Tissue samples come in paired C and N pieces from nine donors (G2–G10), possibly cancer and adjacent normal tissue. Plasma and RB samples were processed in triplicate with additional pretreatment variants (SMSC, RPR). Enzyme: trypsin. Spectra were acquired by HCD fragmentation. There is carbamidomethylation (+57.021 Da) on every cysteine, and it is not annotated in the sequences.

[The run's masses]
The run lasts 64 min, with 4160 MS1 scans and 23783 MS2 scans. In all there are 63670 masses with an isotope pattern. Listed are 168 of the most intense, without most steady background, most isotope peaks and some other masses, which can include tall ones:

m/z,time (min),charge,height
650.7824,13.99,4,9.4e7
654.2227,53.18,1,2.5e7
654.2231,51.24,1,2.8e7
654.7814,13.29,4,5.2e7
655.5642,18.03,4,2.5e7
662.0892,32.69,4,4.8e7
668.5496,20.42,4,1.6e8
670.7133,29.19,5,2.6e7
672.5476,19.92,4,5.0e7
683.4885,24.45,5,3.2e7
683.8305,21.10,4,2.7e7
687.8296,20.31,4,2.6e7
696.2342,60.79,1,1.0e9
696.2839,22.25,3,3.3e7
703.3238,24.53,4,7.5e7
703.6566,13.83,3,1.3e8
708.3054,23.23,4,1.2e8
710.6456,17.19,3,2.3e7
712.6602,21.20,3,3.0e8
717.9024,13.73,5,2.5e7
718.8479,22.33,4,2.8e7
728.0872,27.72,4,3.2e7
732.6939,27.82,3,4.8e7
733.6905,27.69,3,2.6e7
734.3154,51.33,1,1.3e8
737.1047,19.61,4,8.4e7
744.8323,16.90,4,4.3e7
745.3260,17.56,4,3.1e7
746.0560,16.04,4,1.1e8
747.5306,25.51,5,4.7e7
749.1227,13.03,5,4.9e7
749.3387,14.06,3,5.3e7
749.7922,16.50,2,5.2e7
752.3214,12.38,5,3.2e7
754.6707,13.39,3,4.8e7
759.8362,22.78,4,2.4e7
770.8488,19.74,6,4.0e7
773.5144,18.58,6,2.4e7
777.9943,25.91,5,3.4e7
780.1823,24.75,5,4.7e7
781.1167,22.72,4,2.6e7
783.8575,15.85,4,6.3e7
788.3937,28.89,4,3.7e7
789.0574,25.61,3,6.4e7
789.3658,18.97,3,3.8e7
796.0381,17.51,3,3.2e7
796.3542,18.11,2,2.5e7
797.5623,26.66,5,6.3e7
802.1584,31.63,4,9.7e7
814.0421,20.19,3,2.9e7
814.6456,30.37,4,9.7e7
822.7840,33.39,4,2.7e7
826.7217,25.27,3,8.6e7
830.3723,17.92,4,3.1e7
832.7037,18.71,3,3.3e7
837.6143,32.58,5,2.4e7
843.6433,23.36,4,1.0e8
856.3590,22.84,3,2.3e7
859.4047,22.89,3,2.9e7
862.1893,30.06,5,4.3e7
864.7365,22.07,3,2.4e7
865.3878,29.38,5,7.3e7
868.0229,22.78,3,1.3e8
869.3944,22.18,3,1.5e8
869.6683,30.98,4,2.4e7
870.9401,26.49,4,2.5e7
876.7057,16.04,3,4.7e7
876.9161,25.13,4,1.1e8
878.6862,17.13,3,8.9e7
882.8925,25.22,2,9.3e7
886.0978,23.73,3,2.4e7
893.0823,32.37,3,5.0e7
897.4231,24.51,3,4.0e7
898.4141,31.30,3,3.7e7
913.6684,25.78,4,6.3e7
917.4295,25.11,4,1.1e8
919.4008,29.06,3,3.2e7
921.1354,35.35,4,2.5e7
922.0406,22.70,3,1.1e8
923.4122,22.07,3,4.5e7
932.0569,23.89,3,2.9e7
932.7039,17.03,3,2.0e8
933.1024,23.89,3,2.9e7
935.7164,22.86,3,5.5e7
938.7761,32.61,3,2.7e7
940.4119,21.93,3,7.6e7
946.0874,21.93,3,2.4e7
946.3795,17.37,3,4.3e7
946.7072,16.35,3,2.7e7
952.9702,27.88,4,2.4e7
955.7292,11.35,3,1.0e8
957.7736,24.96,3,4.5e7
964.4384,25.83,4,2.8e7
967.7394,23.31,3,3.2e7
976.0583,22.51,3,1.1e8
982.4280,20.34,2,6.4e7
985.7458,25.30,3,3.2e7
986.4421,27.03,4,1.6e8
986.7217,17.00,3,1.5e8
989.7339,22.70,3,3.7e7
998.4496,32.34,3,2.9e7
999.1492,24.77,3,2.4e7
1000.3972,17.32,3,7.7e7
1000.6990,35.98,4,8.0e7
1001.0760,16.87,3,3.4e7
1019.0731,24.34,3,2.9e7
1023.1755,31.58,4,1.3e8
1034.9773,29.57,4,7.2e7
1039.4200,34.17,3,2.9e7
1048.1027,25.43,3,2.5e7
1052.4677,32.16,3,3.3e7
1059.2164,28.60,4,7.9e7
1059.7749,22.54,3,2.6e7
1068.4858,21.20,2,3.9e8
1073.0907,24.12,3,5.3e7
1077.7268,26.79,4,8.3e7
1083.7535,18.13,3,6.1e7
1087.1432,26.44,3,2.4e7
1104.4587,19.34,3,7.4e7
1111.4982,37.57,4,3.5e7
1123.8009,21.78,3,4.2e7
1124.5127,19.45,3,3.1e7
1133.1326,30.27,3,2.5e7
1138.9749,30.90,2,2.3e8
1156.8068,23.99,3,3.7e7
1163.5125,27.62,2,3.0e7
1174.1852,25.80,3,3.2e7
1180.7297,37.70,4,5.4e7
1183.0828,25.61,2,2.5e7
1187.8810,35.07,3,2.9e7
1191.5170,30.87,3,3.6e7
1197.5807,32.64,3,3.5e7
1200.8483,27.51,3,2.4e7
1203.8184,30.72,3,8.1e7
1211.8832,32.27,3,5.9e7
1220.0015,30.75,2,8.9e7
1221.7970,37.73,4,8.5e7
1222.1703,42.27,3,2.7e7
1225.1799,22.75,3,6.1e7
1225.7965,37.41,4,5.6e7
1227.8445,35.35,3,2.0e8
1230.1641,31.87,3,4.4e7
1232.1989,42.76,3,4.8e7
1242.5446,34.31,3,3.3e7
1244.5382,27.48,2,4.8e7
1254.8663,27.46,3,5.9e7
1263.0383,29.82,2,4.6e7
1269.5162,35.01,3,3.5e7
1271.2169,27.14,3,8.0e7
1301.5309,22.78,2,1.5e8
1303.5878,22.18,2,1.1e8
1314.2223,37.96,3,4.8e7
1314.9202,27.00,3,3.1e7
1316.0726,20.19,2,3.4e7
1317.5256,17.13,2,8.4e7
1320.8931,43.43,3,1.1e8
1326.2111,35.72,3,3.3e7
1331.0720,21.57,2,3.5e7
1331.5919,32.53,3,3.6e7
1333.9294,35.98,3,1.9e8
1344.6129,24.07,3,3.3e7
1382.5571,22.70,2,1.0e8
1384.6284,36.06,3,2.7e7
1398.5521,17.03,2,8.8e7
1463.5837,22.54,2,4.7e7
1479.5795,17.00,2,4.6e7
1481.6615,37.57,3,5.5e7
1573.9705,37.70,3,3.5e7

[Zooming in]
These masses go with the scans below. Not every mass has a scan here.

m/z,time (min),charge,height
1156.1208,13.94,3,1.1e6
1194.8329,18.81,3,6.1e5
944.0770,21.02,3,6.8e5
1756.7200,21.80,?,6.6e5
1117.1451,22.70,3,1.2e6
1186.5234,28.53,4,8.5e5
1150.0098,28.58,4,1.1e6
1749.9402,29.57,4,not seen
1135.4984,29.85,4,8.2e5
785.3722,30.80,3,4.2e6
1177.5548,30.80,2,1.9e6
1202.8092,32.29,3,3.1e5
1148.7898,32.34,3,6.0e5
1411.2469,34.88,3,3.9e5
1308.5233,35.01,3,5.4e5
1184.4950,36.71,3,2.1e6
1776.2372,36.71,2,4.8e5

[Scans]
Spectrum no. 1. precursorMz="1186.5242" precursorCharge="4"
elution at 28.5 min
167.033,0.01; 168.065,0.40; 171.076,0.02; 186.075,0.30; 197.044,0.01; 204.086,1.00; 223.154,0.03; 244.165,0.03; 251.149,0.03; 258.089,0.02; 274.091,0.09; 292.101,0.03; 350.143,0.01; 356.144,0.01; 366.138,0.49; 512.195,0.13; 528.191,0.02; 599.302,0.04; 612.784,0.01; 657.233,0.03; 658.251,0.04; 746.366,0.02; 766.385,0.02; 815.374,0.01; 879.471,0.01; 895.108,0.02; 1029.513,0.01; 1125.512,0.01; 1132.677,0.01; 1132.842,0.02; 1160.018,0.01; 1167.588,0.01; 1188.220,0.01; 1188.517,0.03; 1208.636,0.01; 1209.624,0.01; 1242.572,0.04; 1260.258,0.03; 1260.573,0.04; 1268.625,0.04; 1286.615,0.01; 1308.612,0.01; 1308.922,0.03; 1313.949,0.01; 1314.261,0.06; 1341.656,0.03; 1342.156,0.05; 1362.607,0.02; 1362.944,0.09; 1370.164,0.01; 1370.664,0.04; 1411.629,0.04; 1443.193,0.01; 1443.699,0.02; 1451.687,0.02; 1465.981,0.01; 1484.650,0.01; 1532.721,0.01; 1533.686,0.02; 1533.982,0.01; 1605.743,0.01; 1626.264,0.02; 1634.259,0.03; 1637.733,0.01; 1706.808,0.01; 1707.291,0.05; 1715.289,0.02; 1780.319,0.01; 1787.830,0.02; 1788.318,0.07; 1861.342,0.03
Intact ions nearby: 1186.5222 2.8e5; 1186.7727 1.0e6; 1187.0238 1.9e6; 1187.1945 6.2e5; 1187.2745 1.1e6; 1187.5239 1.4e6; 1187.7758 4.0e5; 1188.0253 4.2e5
Call: HIWSLEISNKPNVSEPEEPK plus an N-glycan near 2409 Da; its composition is open, taking the precursor as the M+1 isotope peak
Posterior probability: 0.90
Also possible: -
Peak annotations: y2+ 244.165 | y5+ 599.302 | y7+ 815.374 | b2+ 251.149 | b6+ 766.385 | b7+ 879.471 | b10+ 1208.636 | a2+ 223.154 | HexNAc-2H2O 168.065 | HexNAc-H2O 186.075 | HexNAc 204.086 | NeuAc-H2O 274.091 | NeuAc 292.101 | HexHexNAc 366.138 | HexHexNAcFuc 512.195 | Hex2HexNAc 528.191 | HexHexNAcNeuAc 657.233 | Y1++ 1268.625 | Y1+Fuc++ 1341.656 | Y2++ 1370.164 | Y2+Fuc++ 1443.193 | int(EPE) 356.144 | Y1+Fuc++ iso1 1342.156 | Y2++ iso1 1370.664 | Y2+Fuc++ iso1 1443.699

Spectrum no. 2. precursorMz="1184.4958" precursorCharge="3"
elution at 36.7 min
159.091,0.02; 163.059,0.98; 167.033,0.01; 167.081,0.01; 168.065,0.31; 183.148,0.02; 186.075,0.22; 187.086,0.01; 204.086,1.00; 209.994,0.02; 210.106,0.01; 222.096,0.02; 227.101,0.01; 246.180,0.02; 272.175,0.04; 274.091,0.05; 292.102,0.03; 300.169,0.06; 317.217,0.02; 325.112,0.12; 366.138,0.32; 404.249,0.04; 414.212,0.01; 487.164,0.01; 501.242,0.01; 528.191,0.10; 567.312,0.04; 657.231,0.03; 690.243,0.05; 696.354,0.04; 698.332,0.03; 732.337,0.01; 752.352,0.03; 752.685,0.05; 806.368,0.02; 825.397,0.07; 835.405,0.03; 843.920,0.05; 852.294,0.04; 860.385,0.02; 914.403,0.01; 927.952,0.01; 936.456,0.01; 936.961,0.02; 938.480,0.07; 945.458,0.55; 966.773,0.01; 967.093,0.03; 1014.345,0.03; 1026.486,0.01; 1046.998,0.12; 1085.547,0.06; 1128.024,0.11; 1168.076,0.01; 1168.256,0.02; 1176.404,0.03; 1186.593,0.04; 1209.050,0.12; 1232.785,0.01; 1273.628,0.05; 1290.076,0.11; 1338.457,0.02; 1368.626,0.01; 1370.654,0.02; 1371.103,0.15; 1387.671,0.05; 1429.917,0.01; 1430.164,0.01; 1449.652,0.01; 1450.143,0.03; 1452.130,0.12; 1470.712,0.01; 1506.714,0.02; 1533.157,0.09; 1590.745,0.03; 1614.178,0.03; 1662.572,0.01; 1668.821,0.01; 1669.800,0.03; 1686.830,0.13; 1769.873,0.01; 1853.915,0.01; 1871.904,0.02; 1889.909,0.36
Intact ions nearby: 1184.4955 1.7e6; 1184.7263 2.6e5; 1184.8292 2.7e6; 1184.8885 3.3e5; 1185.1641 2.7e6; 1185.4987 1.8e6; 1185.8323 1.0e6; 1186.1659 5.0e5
Call: LWNSTFLEEYSAVK, glycosylated (about 1865 Da of glycan, composition uncertain)
Posterior probability: 0.90
Also possible: -
Peak annotations: y2+ 246.180 | y3+ 317.217 | y4+ 404.249 | y5+ 567.312 | y6+ 696.354 | y7+ 825.397 | y8+ 938.480 | y9+ 1085.547 | y10+ 1186.593 | y11+ 1273.628 | y12+ 1387.671 | b2+ 300.169 | b3+ 414.212 | b4+ 501.242 | y12-NH3+ 1370.654 | b6-NH3+ 732.337 | a2+ 272.175 | HexNAc-2H2O 168.065 | HexNAc-H2O 186.075 | HexNAc 204.086 | HexHexNAc 366.138 | Hex2HexNAc 528.191 | Y2+++ 698.332 | Y3+++ 752.352 | Y4+++ 806.368 | Y0++ 843.920 | Y5+++ 860.385 | Y1++ 945.458 | Y2++ 1046.998 | Y3++ 1128.024 | Y4++ 1209.050 | Y5++ 1290.076 | Y0+ 1686.830 | Y1+ 1889.909 | W immonium 159.091 | Y3+++ iso1 752.685

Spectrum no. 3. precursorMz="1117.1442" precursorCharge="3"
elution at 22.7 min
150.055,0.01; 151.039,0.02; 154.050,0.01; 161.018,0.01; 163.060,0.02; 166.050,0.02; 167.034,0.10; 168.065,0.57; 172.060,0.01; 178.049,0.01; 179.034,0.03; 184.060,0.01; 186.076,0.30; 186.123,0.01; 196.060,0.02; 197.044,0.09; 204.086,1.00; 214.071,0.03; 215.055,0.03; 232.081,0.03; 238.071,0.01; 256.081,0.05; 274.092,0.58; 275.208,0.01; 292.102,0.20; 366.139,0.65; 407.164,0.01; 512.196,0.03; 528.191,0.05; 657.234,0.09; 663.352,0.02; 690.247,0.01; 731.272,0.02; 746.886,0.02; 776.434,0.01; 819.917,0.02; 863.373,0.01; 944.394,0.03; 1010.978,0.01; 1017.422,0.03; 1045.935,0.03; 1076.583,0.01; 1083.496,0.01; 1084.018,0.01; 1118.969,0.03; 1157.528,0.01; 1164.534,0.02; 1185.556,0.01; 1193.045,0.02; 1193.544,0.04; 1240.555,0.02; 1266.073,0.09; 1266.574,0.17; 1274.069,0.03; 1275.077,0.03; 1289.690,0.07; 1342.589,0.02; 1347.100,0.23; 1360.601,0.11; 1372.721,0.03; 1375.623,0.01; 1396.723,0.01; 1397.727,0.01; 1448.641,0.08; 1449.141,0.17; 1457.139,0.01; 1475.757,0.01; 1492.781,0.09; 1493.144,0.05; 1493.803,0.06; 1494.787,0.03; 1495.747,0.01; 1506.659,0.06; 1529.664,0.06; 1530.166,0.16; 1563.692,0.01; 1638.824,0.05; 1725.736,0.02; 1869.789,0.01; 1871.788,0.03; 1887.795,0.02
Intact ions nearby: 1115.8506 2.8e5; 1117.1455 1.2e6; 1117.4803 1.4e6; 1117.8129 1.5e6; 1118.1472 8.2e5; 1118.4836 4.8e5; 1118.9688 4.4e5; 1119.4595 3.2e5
Call: N(HexNAc4Hex5Fuc1NeuAc1)VTAQICIDKK
Posterior probability: 0.90
Also possible: -
Peak annotations: y2+ 275.208 | y5+ 663.352 | y6+ 776.434 | y9+ 1076.583 | a2+ 186.123 | HexNAc-2H2O 168.065 | HexNAc-H2O 186.076 | HexNAc 204.086 | NeuAc-H2O 274.092 | NeuAc 292.102 | HexHexNAc 366.139 | HexHexNAcFuc 512.196 | Hex2HexNAc 528.191 | HexHexNAcNeuAc 657.234 | Y1++ 746.886 | Y1+Fuc++ 819.917 | Y0+ 1289.690 | Y1+ 1492.781 | Y1+Fuc+ 1638.824

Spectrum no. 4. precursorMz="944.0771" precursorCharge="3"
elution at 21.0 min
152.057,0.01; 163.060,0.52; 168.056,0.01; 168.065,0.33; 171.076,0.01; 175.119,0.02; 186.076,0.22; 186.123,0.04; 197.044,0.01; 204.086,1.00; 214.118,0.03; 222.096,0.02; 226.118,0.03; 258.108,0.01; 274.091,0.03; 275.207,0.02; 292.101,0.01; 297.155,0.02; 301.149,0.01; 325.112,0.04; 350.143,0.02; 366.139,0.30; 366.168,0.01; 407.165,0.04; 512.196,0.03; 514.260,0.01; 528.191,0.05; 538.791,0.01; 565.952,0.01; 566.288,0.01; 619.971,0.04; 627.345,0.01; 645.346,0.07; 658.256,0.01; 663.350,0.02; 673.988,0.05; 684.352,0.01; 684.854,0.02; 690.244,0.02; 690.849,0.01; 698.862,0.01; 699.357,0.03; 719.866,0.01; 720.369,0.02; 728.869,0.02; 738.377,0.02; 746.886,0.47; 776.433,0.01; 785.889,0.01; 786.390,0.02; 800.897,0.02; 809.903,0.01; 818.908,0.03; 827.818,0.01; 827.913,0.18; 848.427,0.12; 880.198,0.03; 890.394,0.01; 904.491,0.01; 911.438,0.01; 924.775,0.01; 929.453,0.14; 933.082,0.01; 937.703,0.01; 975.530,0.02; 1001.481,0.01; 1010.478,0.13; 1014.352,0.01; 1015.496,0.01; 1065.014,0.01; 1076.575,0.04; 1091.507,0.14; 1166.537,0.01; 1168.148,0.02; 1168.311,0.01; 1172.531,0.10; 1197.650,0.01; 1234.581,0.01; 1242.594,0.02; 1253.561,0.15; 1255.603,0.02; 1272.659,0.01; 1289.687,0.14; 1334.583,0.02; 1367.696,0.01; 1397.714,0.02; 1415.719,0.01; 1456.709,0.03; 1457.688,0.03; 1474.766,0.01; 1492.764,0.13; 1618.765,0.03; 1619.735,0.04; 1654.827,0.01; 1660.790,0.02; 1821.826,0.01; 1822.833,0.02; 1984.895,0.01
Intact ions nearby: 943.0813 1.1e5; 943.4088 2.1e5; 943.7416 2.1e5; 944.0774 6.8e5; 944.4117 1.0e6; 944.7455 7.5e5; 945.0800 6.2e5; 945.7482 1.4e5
Call: NVTAQICIDKK, glycosylated (about 1541 Da of glycan, composition uncertain)
Posterior probability: 0.90
Also possible: -
Peak annotations: y2+ 275.207 | y5+ 663.350 | y6+ 776.433 | y7+ 904.491 | y8+ 975.530 | y9+ 1076.575 | y9++ 538.791 | b2+ 214.118 | b5+ 514.260 | b6+ 627.345 | b9+ 1015.496 | b3-H2O+ 297.155 | a2+ 186.123 | HexNAc-2H2O 168.065 | HexNAc-H2O 186.076 | HexNAc 204.086 | HexHexNAc 366.139 | Hex2HexNAc 528.191 | Y2+++ 565.952 | Y3+++ 619.971 | Y4+++ 673.988 | Y1++ 746.886 | Y2++ 848.427 | Y3++ 929.453 | Y4++ 1010.478 | Y5++ 1091.507 | Y0+ 1289.687 | Y1+ 1492.764 | int(TAQ) 301.149 | Y2+++ iso1 566.288

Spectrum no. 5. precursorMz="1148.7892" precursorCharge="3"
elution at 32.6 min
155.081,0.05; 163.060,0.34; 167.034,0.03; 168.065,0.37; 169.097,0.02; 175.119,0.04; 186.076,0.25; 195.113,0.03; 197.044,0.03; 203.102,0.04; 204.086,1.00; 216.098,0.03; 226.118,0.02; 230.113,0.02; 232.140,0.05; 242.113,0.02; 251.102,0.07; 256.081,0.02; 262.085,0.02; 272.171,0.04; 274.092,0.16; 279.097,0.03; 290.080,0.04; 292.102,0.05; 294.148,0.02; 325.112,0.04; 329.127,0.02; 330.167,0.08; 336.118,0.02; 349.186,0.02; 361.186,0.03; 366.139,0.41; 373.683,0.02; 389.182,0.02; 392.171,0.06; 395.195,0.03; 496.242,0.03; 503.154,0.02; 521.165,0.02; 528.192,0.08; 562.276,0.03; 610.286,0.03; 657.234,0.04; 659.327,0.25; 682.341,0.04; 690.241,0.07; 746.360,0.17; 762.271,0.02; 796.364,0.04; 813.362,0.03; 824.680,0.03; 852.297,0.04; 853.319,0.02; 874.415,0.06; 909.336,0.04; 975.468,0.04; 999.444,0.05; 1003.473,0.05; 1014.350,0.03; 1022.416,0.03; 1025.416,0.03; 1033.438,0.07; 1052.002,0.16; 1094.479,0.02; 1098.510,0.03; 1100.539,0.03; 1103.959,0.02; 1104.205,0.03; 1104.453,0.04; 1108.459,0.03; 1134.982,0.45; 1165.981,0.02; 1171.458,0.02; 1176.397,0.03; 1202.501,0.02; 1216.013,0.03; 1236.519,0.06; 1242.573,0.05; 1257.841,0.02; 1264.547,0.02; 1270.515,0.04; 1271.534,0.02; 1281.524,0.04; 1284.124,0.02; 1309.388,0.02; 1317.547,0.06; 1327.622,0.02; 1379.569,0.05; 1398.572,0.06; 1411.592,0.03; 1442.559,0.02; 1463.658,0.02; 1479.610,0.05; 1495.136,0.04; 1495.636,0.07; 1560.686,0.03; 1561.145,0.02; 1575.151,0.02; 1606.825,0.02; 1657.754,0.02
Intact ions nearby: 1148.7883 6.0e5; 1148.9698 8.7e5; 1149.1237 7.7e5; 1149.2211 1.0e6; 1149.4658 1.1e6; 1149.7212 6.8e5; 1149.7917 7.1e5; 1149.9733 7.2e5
Call: DYGSQEDFTQVWNTTM(ox)K carrying about 1378 Da of N-glycan of unsettled composition
Posterior probability: 0.90
Also possible: -
Peak annotations: y2+ 294.148 | y3+ 395.195 | y4+ 496.242 | y5+ 610.286 | y6+ 796.364 | b2+ 279.097 | b3+ 336.118 | b10+ 1171.458 | b11+ 1270.515 | y13-H2O++ 813.362 | a2+ 251.102 | HexNAc-2H2O 168.065 | HexNAc-H2O 186.076 | HexNAc 204.086 | HexHexNAc 366.139 | Hex2HexNAc 528.192 | Y2+++ 824.680 | Y0++ 1033.438 | Y1++ 1134.982 | Y2++ 1236.519 | Y3++ 1317.547 | Y4++ 1398.572 | Y5++ 1479.610 | int(TT) 203.102 | int(SQ) 216.098 | int(TQ) 230.113

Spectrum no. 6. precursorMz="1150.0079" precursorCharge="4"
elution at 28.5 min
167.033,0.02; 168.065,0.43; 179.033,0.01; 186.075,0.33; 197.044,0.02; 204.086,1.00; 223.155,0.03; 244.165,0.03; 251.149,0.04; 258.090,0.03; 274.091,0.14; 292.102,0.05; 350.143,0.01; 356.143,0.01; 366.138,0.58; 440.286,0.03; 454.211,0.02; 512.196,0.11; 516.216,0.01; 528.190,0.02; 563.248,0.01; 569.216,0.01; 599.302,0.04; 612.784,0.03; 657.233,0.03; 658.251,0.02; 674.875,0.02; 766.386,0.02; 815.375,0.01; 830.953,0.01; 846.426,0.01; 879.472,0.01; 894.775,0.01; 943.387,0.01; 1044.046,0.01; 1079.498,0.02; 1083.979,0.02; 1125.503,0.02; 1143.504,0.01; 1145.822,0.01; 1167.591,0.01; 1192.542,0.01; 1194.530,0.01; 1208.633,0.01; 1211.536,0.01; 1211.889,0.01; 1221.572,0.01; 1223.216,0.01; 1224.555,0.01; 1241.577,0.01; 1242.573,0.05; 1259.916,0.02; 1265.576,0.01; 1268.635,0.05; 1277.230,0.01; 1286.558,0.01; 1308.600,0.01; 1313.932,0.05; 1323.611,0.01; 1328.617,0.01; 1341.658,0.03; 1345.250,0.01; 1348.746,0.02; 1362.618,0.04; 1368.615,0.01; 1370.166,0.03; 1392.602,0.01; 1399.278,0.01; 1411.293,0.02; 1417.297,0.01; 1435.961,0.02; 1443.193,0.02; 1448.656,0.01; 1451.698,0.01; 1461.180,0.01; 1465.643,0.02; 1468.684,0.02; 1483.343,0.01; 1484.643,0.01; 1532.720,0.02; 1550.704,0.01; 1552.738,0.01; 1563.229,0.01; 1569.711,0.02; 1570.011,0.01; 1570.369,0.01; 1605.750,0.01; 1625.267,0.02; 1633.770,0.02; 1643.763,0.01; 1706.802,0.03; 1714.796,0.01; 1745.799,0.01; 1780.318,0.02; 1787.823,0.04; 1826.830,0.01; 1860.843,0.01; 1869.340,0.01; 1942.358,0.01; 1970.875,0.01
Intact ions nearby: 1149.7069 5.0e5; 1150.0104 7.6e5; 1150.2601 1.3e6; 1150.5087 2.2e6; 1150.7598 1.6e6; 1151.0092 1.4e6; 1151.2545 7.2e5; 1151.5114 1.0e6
Call: HIWSLEISNKPN(HexNAc5Hex5Fuc1NeuAc1)VSEPEEPK picked at isotope +1
Posterior probability: 0.90
Also possible: -
Peak annotations: y2+ 244.165 | y5+ 599.302 | y7+ 815.375 | b2+ 251.149 | b6+ 766.386 | b7+ 879.472 | b10+ 1208.633 | a2+ 223.155 | HexNAc-2H2O 168.065 | HexNAc-H2O 186.075 | HexNAc 204.086 | NeuAc-H2O 274.091 | NeuAc 292.102 | HexHexNAc 366.138 | HexHexNAcFuc 512.196 | Hex2HexNAc 528.190 | HexHexNAcNeuAc 657.233 | Y1+Fuc+++ 894.775 | Y1++ 1268.635 | Y1+Fuc++ 1341.658 | Y2++ 1370.166 | Y2+Fuc++ 1443.193 | int(EPE) 356.143

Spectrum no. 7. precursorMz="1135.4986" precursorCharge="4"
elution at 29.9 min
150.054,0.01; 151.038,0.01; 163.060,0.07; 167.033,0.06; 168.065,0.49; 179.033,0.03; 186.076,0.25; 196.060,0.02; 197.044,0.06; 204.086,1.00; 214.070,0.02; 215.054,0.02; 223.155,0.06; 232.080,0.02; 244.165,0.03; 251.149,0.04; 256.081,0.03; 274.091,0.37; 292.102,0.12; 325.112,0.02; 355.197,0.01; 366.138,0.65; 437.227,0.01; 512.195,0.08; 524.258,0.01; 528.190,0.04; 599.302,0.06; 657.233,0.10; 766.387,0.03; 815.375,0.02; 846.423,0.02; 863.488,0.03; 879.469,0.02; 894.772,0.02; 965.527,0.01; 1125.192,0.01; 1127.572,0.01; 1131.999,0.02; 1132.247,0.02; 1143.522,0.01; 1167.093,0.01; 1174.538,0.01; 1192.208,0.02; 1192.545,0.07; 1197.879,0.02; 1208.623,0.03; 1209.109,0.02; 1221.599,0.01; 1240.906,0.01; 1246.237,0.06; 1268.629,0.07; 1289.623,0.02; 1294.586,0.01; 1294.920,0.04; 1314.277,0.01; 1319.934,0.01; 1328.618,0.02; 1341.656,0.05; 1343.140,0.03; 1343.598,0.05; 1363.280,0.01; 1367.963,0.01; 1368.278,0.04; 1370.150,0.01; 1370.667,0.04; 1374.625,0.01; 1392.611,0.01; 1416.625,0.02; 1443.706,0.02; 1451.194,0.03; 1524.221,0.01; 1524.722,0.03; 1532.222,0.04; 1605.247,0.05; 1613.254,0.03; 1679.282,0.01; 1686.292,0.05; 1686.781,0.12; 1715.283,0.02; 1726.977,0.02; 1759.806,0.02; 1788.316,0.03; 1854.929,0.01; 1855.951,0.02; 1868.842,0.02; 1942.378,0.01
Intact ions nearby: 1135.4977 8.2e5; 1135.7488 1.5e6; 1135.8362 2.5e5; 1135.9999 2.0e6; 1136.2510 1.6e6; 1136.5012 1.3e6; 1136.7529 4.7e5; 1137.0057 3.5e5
Call: HIWSLEISNKPNVSEPEEPK, glycosylated (about 2206 Da of glycan, composition uncertain)
Posterior probability: 0.90
Also possible: -
Peak annotations: y2+ 244.165 | y5+ 599.302 | y7+ 815.375 | b2+ 251.149 | b3+ 437.227 | b4+ 524.258 | b6+ 766.387 | b7+ 879.469 | y3-H2O+ 355.197 | a2+ 223.155 | HexNAc-2H2O 168.065 | HexNAc-H2O 186.076 | HexNAc 204.086 | NeuAc-H2O 274.091 | NeuAc 292.102 | HexHexNAc 366.138 | HexHexNAcFuc 512.195 | Hex2HexNAc 528.190 | HexHexNAcNeuAc 657.233 | Y1+Fuc+++ 894.772 | Y0++ 1167.093 | Y1++ 1268.629 | Y1+Fuc++ 1341.656 | Y3++ 1451.194 | Y4++ 1532.222 | Y5++ 1613.254

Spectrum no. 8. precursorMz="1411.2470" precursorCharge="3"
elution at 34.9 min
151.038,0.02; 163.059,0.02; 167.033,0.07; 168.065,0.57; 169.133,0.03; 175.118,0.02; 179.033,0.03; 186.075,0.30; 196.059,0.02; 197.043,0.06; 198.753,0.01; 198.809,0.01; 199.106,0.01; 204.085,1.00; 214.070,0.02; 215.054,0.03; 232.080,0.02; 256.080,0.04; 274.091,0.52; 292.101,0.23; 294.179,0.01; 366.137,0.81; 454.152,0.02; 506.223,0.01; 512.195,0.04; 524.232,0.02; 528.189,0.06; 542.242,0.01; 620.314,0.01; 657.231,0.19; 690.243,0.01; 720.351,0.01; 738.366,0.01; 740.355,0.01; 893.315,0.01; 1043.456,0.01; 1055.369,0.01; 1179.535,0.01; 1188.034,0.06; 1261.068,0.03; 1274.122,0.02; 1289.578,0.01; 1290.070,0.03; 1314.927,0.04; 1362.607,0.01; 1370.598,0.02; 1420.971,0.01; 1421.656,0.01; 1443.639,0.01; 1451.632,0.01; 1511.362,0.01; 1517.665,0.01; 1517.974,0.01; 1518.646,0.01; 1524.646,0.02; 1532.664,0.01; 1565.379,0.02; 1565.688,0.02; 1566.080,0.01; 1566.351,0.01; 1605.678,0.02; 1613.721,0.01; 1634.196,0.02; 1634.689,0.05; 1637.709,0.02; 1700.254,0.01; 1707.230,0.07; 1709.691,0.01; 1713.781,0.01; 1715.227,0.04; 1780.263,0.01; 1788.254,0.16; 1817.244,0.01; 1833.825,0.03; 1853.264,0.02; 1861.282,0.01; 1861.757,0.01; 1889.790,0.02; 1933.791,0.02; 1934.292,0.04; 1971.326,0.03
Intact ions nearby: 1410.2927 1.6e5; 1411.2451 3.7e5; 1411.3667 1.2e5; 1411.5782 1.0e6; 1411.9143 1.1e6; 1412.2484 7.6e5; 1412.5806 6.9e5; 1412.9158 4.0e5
Call: no peptide assigned

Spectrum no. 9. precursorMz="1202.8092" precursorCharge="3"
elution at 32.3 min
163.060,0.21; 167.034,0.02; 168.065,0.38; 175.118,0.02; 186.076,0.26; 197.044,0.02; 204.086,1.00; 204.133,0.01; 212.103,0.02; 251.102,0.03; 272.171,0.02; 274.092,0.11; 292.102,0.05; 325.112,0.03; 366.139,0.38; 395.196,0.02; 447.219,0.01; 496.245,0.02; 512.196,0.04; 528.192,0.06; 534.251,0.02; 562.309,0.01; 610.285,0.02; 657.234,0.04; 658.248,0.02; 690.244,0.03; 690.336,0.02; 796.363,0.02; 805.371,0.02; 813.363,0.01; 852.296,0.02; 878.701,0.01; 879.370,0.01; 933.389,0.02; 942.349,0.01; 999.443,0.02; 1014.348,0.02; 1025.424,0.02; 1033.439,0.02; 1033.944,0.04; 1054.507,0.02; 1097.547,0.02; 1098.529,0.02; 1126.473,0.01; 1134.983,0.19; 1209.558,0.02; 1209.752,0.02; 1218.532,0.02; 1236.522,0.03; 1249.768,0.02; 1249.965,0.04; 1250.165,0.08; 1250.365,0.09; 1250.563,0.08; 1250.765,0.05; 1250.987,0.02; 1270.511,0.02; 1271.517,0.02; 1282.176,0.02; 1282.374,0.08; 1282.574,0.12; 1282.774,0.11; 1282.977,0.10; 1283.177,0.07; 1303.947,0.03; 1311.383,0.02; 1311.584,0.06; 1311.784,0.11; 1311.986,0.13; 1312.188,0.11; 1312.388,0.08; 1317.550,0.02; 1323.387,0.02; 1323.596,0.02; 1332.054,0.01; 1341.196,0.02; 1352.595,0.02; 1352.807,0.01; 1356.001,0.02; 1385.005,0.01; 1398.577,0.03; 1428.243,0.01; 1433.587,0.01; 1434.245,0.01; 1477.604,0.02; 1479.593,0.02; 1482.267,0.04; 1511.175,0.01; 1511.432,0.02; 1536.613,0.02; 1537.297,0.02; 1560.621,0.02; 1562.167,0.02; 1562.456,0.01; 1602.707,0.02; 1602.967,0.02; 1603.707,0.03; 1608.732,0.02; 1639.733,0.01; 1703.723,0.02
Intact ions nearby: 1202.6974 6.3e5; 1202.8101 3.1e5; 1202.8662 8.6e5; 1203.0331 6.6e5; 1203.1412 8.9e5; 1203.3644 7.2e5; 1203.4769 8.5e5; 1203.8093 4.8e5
Call: DYGSQEDFTQVWNTTM(ox)K carrying about 1541 Da of N-glycan of unsettled composition
Posterior probability: 0.90
Also possible: -
Peak annotations: y3+ 395.196 | y4+ 496.245 | y5+ 610.285 | y6+ 796.363 | b8+ 942.349 | b11+ 1270.511 | y13-H2O++ 813.363 | a2+ 251.102 | HexNAc-2H2O 168.065 | HexNAc-H2O 186.076 | HexNAc 204.086 | HexHexNAc 366.139 | Hex2HexNAc 528.192 | Y3+++ 878.701 | Y0++ 1033.439 | Y1++ 1134.983 | Y2++ 1236.522 | Y3++ 1317.550 | Y4++ 1398.577 | Y5++ 1479.593 | Y0++ iso1 1033.944 | b11+ iso1 1271.517

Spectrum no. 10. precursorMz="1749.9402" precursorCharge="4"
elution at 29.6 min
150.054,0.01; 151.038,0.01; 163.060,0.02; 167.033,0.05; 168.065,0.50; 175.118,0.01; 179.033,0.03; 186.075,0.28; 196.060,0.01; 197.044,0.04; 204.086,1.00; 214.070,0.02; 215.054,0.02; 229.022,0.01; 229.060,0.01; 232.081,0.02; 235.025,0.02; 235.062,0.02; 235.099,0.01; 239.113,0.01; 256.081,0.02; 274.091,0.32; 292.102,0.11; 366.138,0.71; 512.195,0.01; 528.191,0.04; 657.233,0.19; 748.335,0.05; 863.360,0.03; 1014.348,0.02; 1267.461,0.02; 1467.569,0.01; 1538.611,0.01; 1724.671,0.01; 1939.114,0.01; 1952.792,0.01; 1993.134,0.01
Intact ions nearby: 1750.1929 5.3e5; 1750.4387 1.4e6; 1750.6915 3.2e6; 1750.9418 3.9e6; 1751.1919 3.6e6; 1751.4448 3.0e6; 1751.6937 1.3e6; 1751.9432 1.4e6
Call: no confident match

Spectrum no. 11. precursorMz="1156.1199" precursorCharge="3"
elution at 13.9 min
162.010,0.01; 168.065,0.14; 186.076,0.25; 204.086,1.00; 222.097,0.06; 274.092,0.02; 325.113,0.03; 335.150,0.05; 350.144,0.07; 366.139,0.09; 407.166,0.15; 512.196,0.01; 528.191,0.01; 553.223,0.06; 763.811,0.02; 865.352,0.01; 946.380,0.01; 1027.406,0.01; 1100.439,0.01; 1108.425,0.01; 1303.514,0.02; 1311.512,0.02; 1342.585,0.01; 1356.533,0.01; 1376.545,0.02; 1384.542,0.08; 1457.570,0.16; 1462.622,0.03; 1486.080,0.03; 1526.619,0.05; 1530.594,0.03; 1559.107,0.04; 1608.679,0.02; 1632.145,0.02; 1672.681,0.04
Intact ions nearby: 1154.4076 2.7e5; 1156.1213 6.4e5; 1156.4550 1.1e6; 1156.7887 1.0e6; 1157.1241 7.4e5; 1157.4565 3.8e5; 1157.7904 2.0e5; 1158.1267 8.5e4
Call: unassigned

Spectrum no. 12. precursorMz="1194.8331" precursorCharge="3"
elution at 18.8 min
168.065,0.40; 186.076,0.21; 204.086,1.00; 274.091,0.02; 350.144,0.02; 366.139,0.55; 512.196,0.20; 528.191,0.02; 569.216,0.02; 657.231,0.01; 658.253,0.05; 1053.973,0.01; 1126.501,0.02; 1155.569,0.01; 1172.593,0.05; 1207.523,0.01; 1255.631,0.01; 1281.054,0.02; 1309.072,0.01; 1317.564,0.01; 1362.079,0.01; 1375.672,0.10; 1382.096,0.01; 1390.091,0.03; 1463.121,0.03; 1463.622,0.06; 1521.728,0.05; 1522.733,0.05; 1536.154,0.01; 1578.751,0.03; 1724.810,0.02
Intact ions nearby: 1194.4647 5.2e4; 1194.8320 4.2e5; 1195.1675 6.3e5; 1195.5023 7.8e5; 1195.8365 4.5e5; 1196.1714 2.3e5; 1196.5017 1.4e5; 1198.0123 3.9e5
Call: no reliable match

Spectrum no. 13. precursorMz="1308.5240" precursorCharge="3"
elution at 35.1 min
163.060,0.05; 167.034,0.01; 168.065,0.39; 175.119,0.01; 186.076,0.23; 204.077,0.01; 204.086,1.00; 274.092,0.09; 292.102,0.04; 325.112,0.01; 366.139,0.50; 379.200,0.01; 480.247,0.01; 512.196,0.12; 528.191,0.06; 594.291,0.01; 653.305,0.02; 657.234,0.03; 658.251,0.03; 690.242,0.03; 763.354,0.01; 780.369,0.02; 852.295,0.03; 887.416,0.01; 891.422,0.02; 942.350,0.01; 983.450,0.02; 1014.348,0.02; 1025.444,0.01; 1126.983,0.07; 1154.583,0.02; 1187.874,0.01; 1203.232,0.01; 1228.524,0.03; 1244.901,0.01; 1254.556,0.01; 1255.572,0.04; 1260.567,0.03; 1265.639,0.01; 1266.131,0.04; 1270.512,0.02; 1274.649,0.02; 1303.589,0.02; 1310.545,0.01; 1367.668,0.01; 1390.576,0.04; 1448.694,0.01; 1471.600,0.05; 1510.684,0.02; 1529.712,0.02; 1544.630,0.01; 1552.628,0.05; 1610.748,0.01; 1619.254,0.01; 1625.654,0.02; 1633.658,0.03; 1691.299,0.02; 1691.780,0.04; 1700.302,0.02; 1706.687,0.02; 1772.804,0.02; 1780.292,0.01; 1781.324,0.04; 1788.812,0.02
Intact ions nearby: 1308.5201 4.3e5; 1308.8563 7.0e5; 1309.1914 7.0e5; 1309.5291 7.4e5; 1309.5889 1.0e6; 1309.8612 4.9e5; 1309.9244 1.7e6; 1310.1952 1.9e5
Call: DYGSQEDFTQVWNTTMK carrying about 1874 Da of N-glycan of unsettled composition
Posterior probability: 0.90
Also possible: -
Peak annotations: y3+ 379.200 | y4+ 480.247 | y5+ 594.291 | y6+ 780.369 | b8+ 942.350 | b11+ 1270.512 | b13-H2O+ 1552.628 | HexNAc-2H2O 168.065 | HexNAc-H2O 186.076 | HexNAc 204.086 | HexHexNAc 366.139 | HexHexNAcFuc 512.196 | Hex2HexNAc 528.191 | Y0++ 1025.444 | Y1++ 1126.983 | Y2++ 1228.524 | Y4++ 1390.576 | Y5++ 1471.600

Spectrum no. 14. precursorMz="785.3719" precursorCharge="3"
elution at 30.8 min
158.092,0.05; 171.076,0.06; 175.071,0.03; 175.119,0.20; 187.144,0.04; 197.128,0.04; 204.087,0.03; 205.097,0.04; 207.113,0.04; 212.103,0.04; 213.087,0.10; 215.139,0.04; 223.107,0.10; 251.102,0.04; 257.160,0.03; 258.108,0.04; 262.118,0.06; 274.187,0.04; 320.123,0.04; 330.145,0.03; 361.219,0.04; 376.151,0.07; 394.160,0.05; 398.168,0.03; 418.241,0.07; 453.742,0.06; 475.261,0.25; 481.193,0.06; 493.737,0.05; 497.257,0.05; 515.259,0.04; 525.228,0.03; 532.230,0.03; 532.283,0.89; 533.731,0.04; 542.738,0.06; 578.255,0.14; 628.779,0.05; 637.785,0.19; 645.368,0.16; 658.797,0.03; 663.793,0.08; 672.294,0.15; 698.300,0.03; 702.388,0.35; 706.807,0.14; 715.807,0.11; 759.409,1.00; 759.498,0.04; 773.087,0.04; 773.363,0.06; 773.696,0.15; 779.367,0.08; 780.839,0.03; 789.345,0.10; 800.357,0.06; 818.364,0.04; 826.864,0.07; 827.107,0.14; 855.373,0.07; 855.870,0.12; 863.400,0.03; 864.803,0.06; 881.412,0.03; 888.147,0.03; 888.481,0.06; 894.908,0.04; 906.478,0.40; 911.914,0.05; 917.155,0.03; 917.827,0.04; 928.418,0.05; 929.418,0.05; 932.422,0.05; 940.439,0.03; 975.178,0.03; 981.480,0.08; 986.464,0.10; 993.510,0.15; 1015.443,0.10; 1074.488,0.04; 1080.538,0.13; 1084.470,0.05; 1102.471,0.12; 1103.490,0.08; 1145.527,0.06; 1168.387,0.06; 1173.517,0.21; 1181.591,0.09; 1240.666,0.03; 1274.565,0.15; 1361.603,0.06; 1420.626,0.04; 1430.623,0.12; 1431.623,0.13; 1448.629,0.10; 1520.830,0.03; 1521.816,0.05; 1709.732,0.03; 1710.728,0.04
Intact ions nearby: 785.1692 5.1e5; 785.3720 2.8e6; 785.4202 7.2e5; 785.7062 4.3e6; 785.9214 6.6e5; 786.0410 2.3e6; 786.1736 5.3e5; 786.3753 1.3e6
Call: (ac)-TSYSYRQSSATSSFGGLGGGSVR
Posterior probability: 0.99
Also possible: -
Peak annotations: y1+ 175.119 | y2+ 274.187 | y3+ 361.219 | y4+ 418.241 | y5+ 475.261 | y6+ 532.283 | y7+ 645.368 | y8+ 702.388 | y9+ 759.409 | y10+ 906.478 | y10++ 453.742 | y11+ 993.510 | y11++ 497.257 | y12+ 1080.538 | y13+ 1181.591 | b3+ 394.160 | b4+ 481.193 | b6+ 800.357 | b7+ 928.418 | b8+ 1015.443 | b9+ 1102.471 | b10+ 1173.517 | b11+ 1274.565 | b11++ 637.785 | b12+ 1361.603 | b13+ 1448.629 | b15++ 826.864 | b16+ 1709.732 | b16++ 855.373 | b17++ 911.914 | y1-NH3+ 158.092 | y2-NH3+ 257.160 | y6-NH3+ 515.259 | b2-H2O+ 213.087 | b3-H2O+ 376.151 | b9-H2O+ 1084.470 | b9-H2O++ 542.738 | b10-H2O++ 578.255 | b11-H2O++ 628.779 | b12-H2O++ 672.294 | b13-H2O+ 1430.623 | b13-H2O++ 715.807 | b14-H2O++ 789.345 | a9+ 1074.488 | a10+ 1145.527 | a13+ 1420.626 | p-H2O+++ 779.367 | int(SS) 175.071 | int(FG) 205.097 | int(SY-CO) 223.107 | int(SY) 251.102 | int(FGG) 262.118 | b16++ iso1 855.870 | b7+ iso1 929.418 | b13-H2O+ iso1 1431.623 | b16+ iso1 1710.728

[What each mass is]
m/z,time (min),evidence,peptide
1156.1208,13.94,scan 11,unlabelled
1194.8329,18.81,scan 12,unlabelled
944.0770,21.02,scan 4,NVTAQICIDKK plus an N-glycan near 1541 Da; its composition is open
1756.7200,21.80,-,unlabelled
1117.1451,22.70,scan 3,N(HexNAc4Hex5Fuc1NeuAc1)VTAQICIDKK
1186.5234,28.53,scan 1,"HIWSLEISNKPNVSEPEEPK plus an N-glycan near 2409 Da; its composition is open, taking the precursor as the M+1 isotope peak"
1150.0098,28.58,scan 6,HIWSLEISNKPN(HexNAc5Hex5Fuc1NeuAc1)VSEPEEPK picked at isotope +1
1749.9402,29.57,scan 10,unlabelled
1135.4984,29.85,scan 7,HIWSLEISNKPNVSEPEEPK carrying about 2206 Da of N-glycan of unsettled composition
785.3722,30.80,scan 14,(ac)-TSYSYRQSSATSSFGGLGGGSVR
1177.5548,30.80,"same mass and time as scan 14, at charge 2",(ac)-TSYSYRQSSATSSFGGLGGGSVR
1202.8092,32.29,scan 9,DYGSQEDFTQVWNTTM(ox)K carrying about 1541 Da of N-glycan of unsettled composition
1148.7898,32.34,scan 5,"DYGSQEDFTQVWNTTM(ox)K, glycosylated (about 1378 Da of glycan, composition uncertain)"
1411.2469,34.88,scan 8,unlabelled
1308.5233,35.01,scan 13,DYGSQEDFTQVWNTTMK plus an N-glycan near 1874 Da; its composition is open
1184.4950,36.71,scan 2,"LWNSTFLEEYSAVK with an N-glycan of about 1865 Da, composition not settled"
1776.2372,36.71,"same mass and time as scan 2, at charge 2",LWNSTFLEEYSAVK carrying about 1865 Da of N-glycan of unsettled composition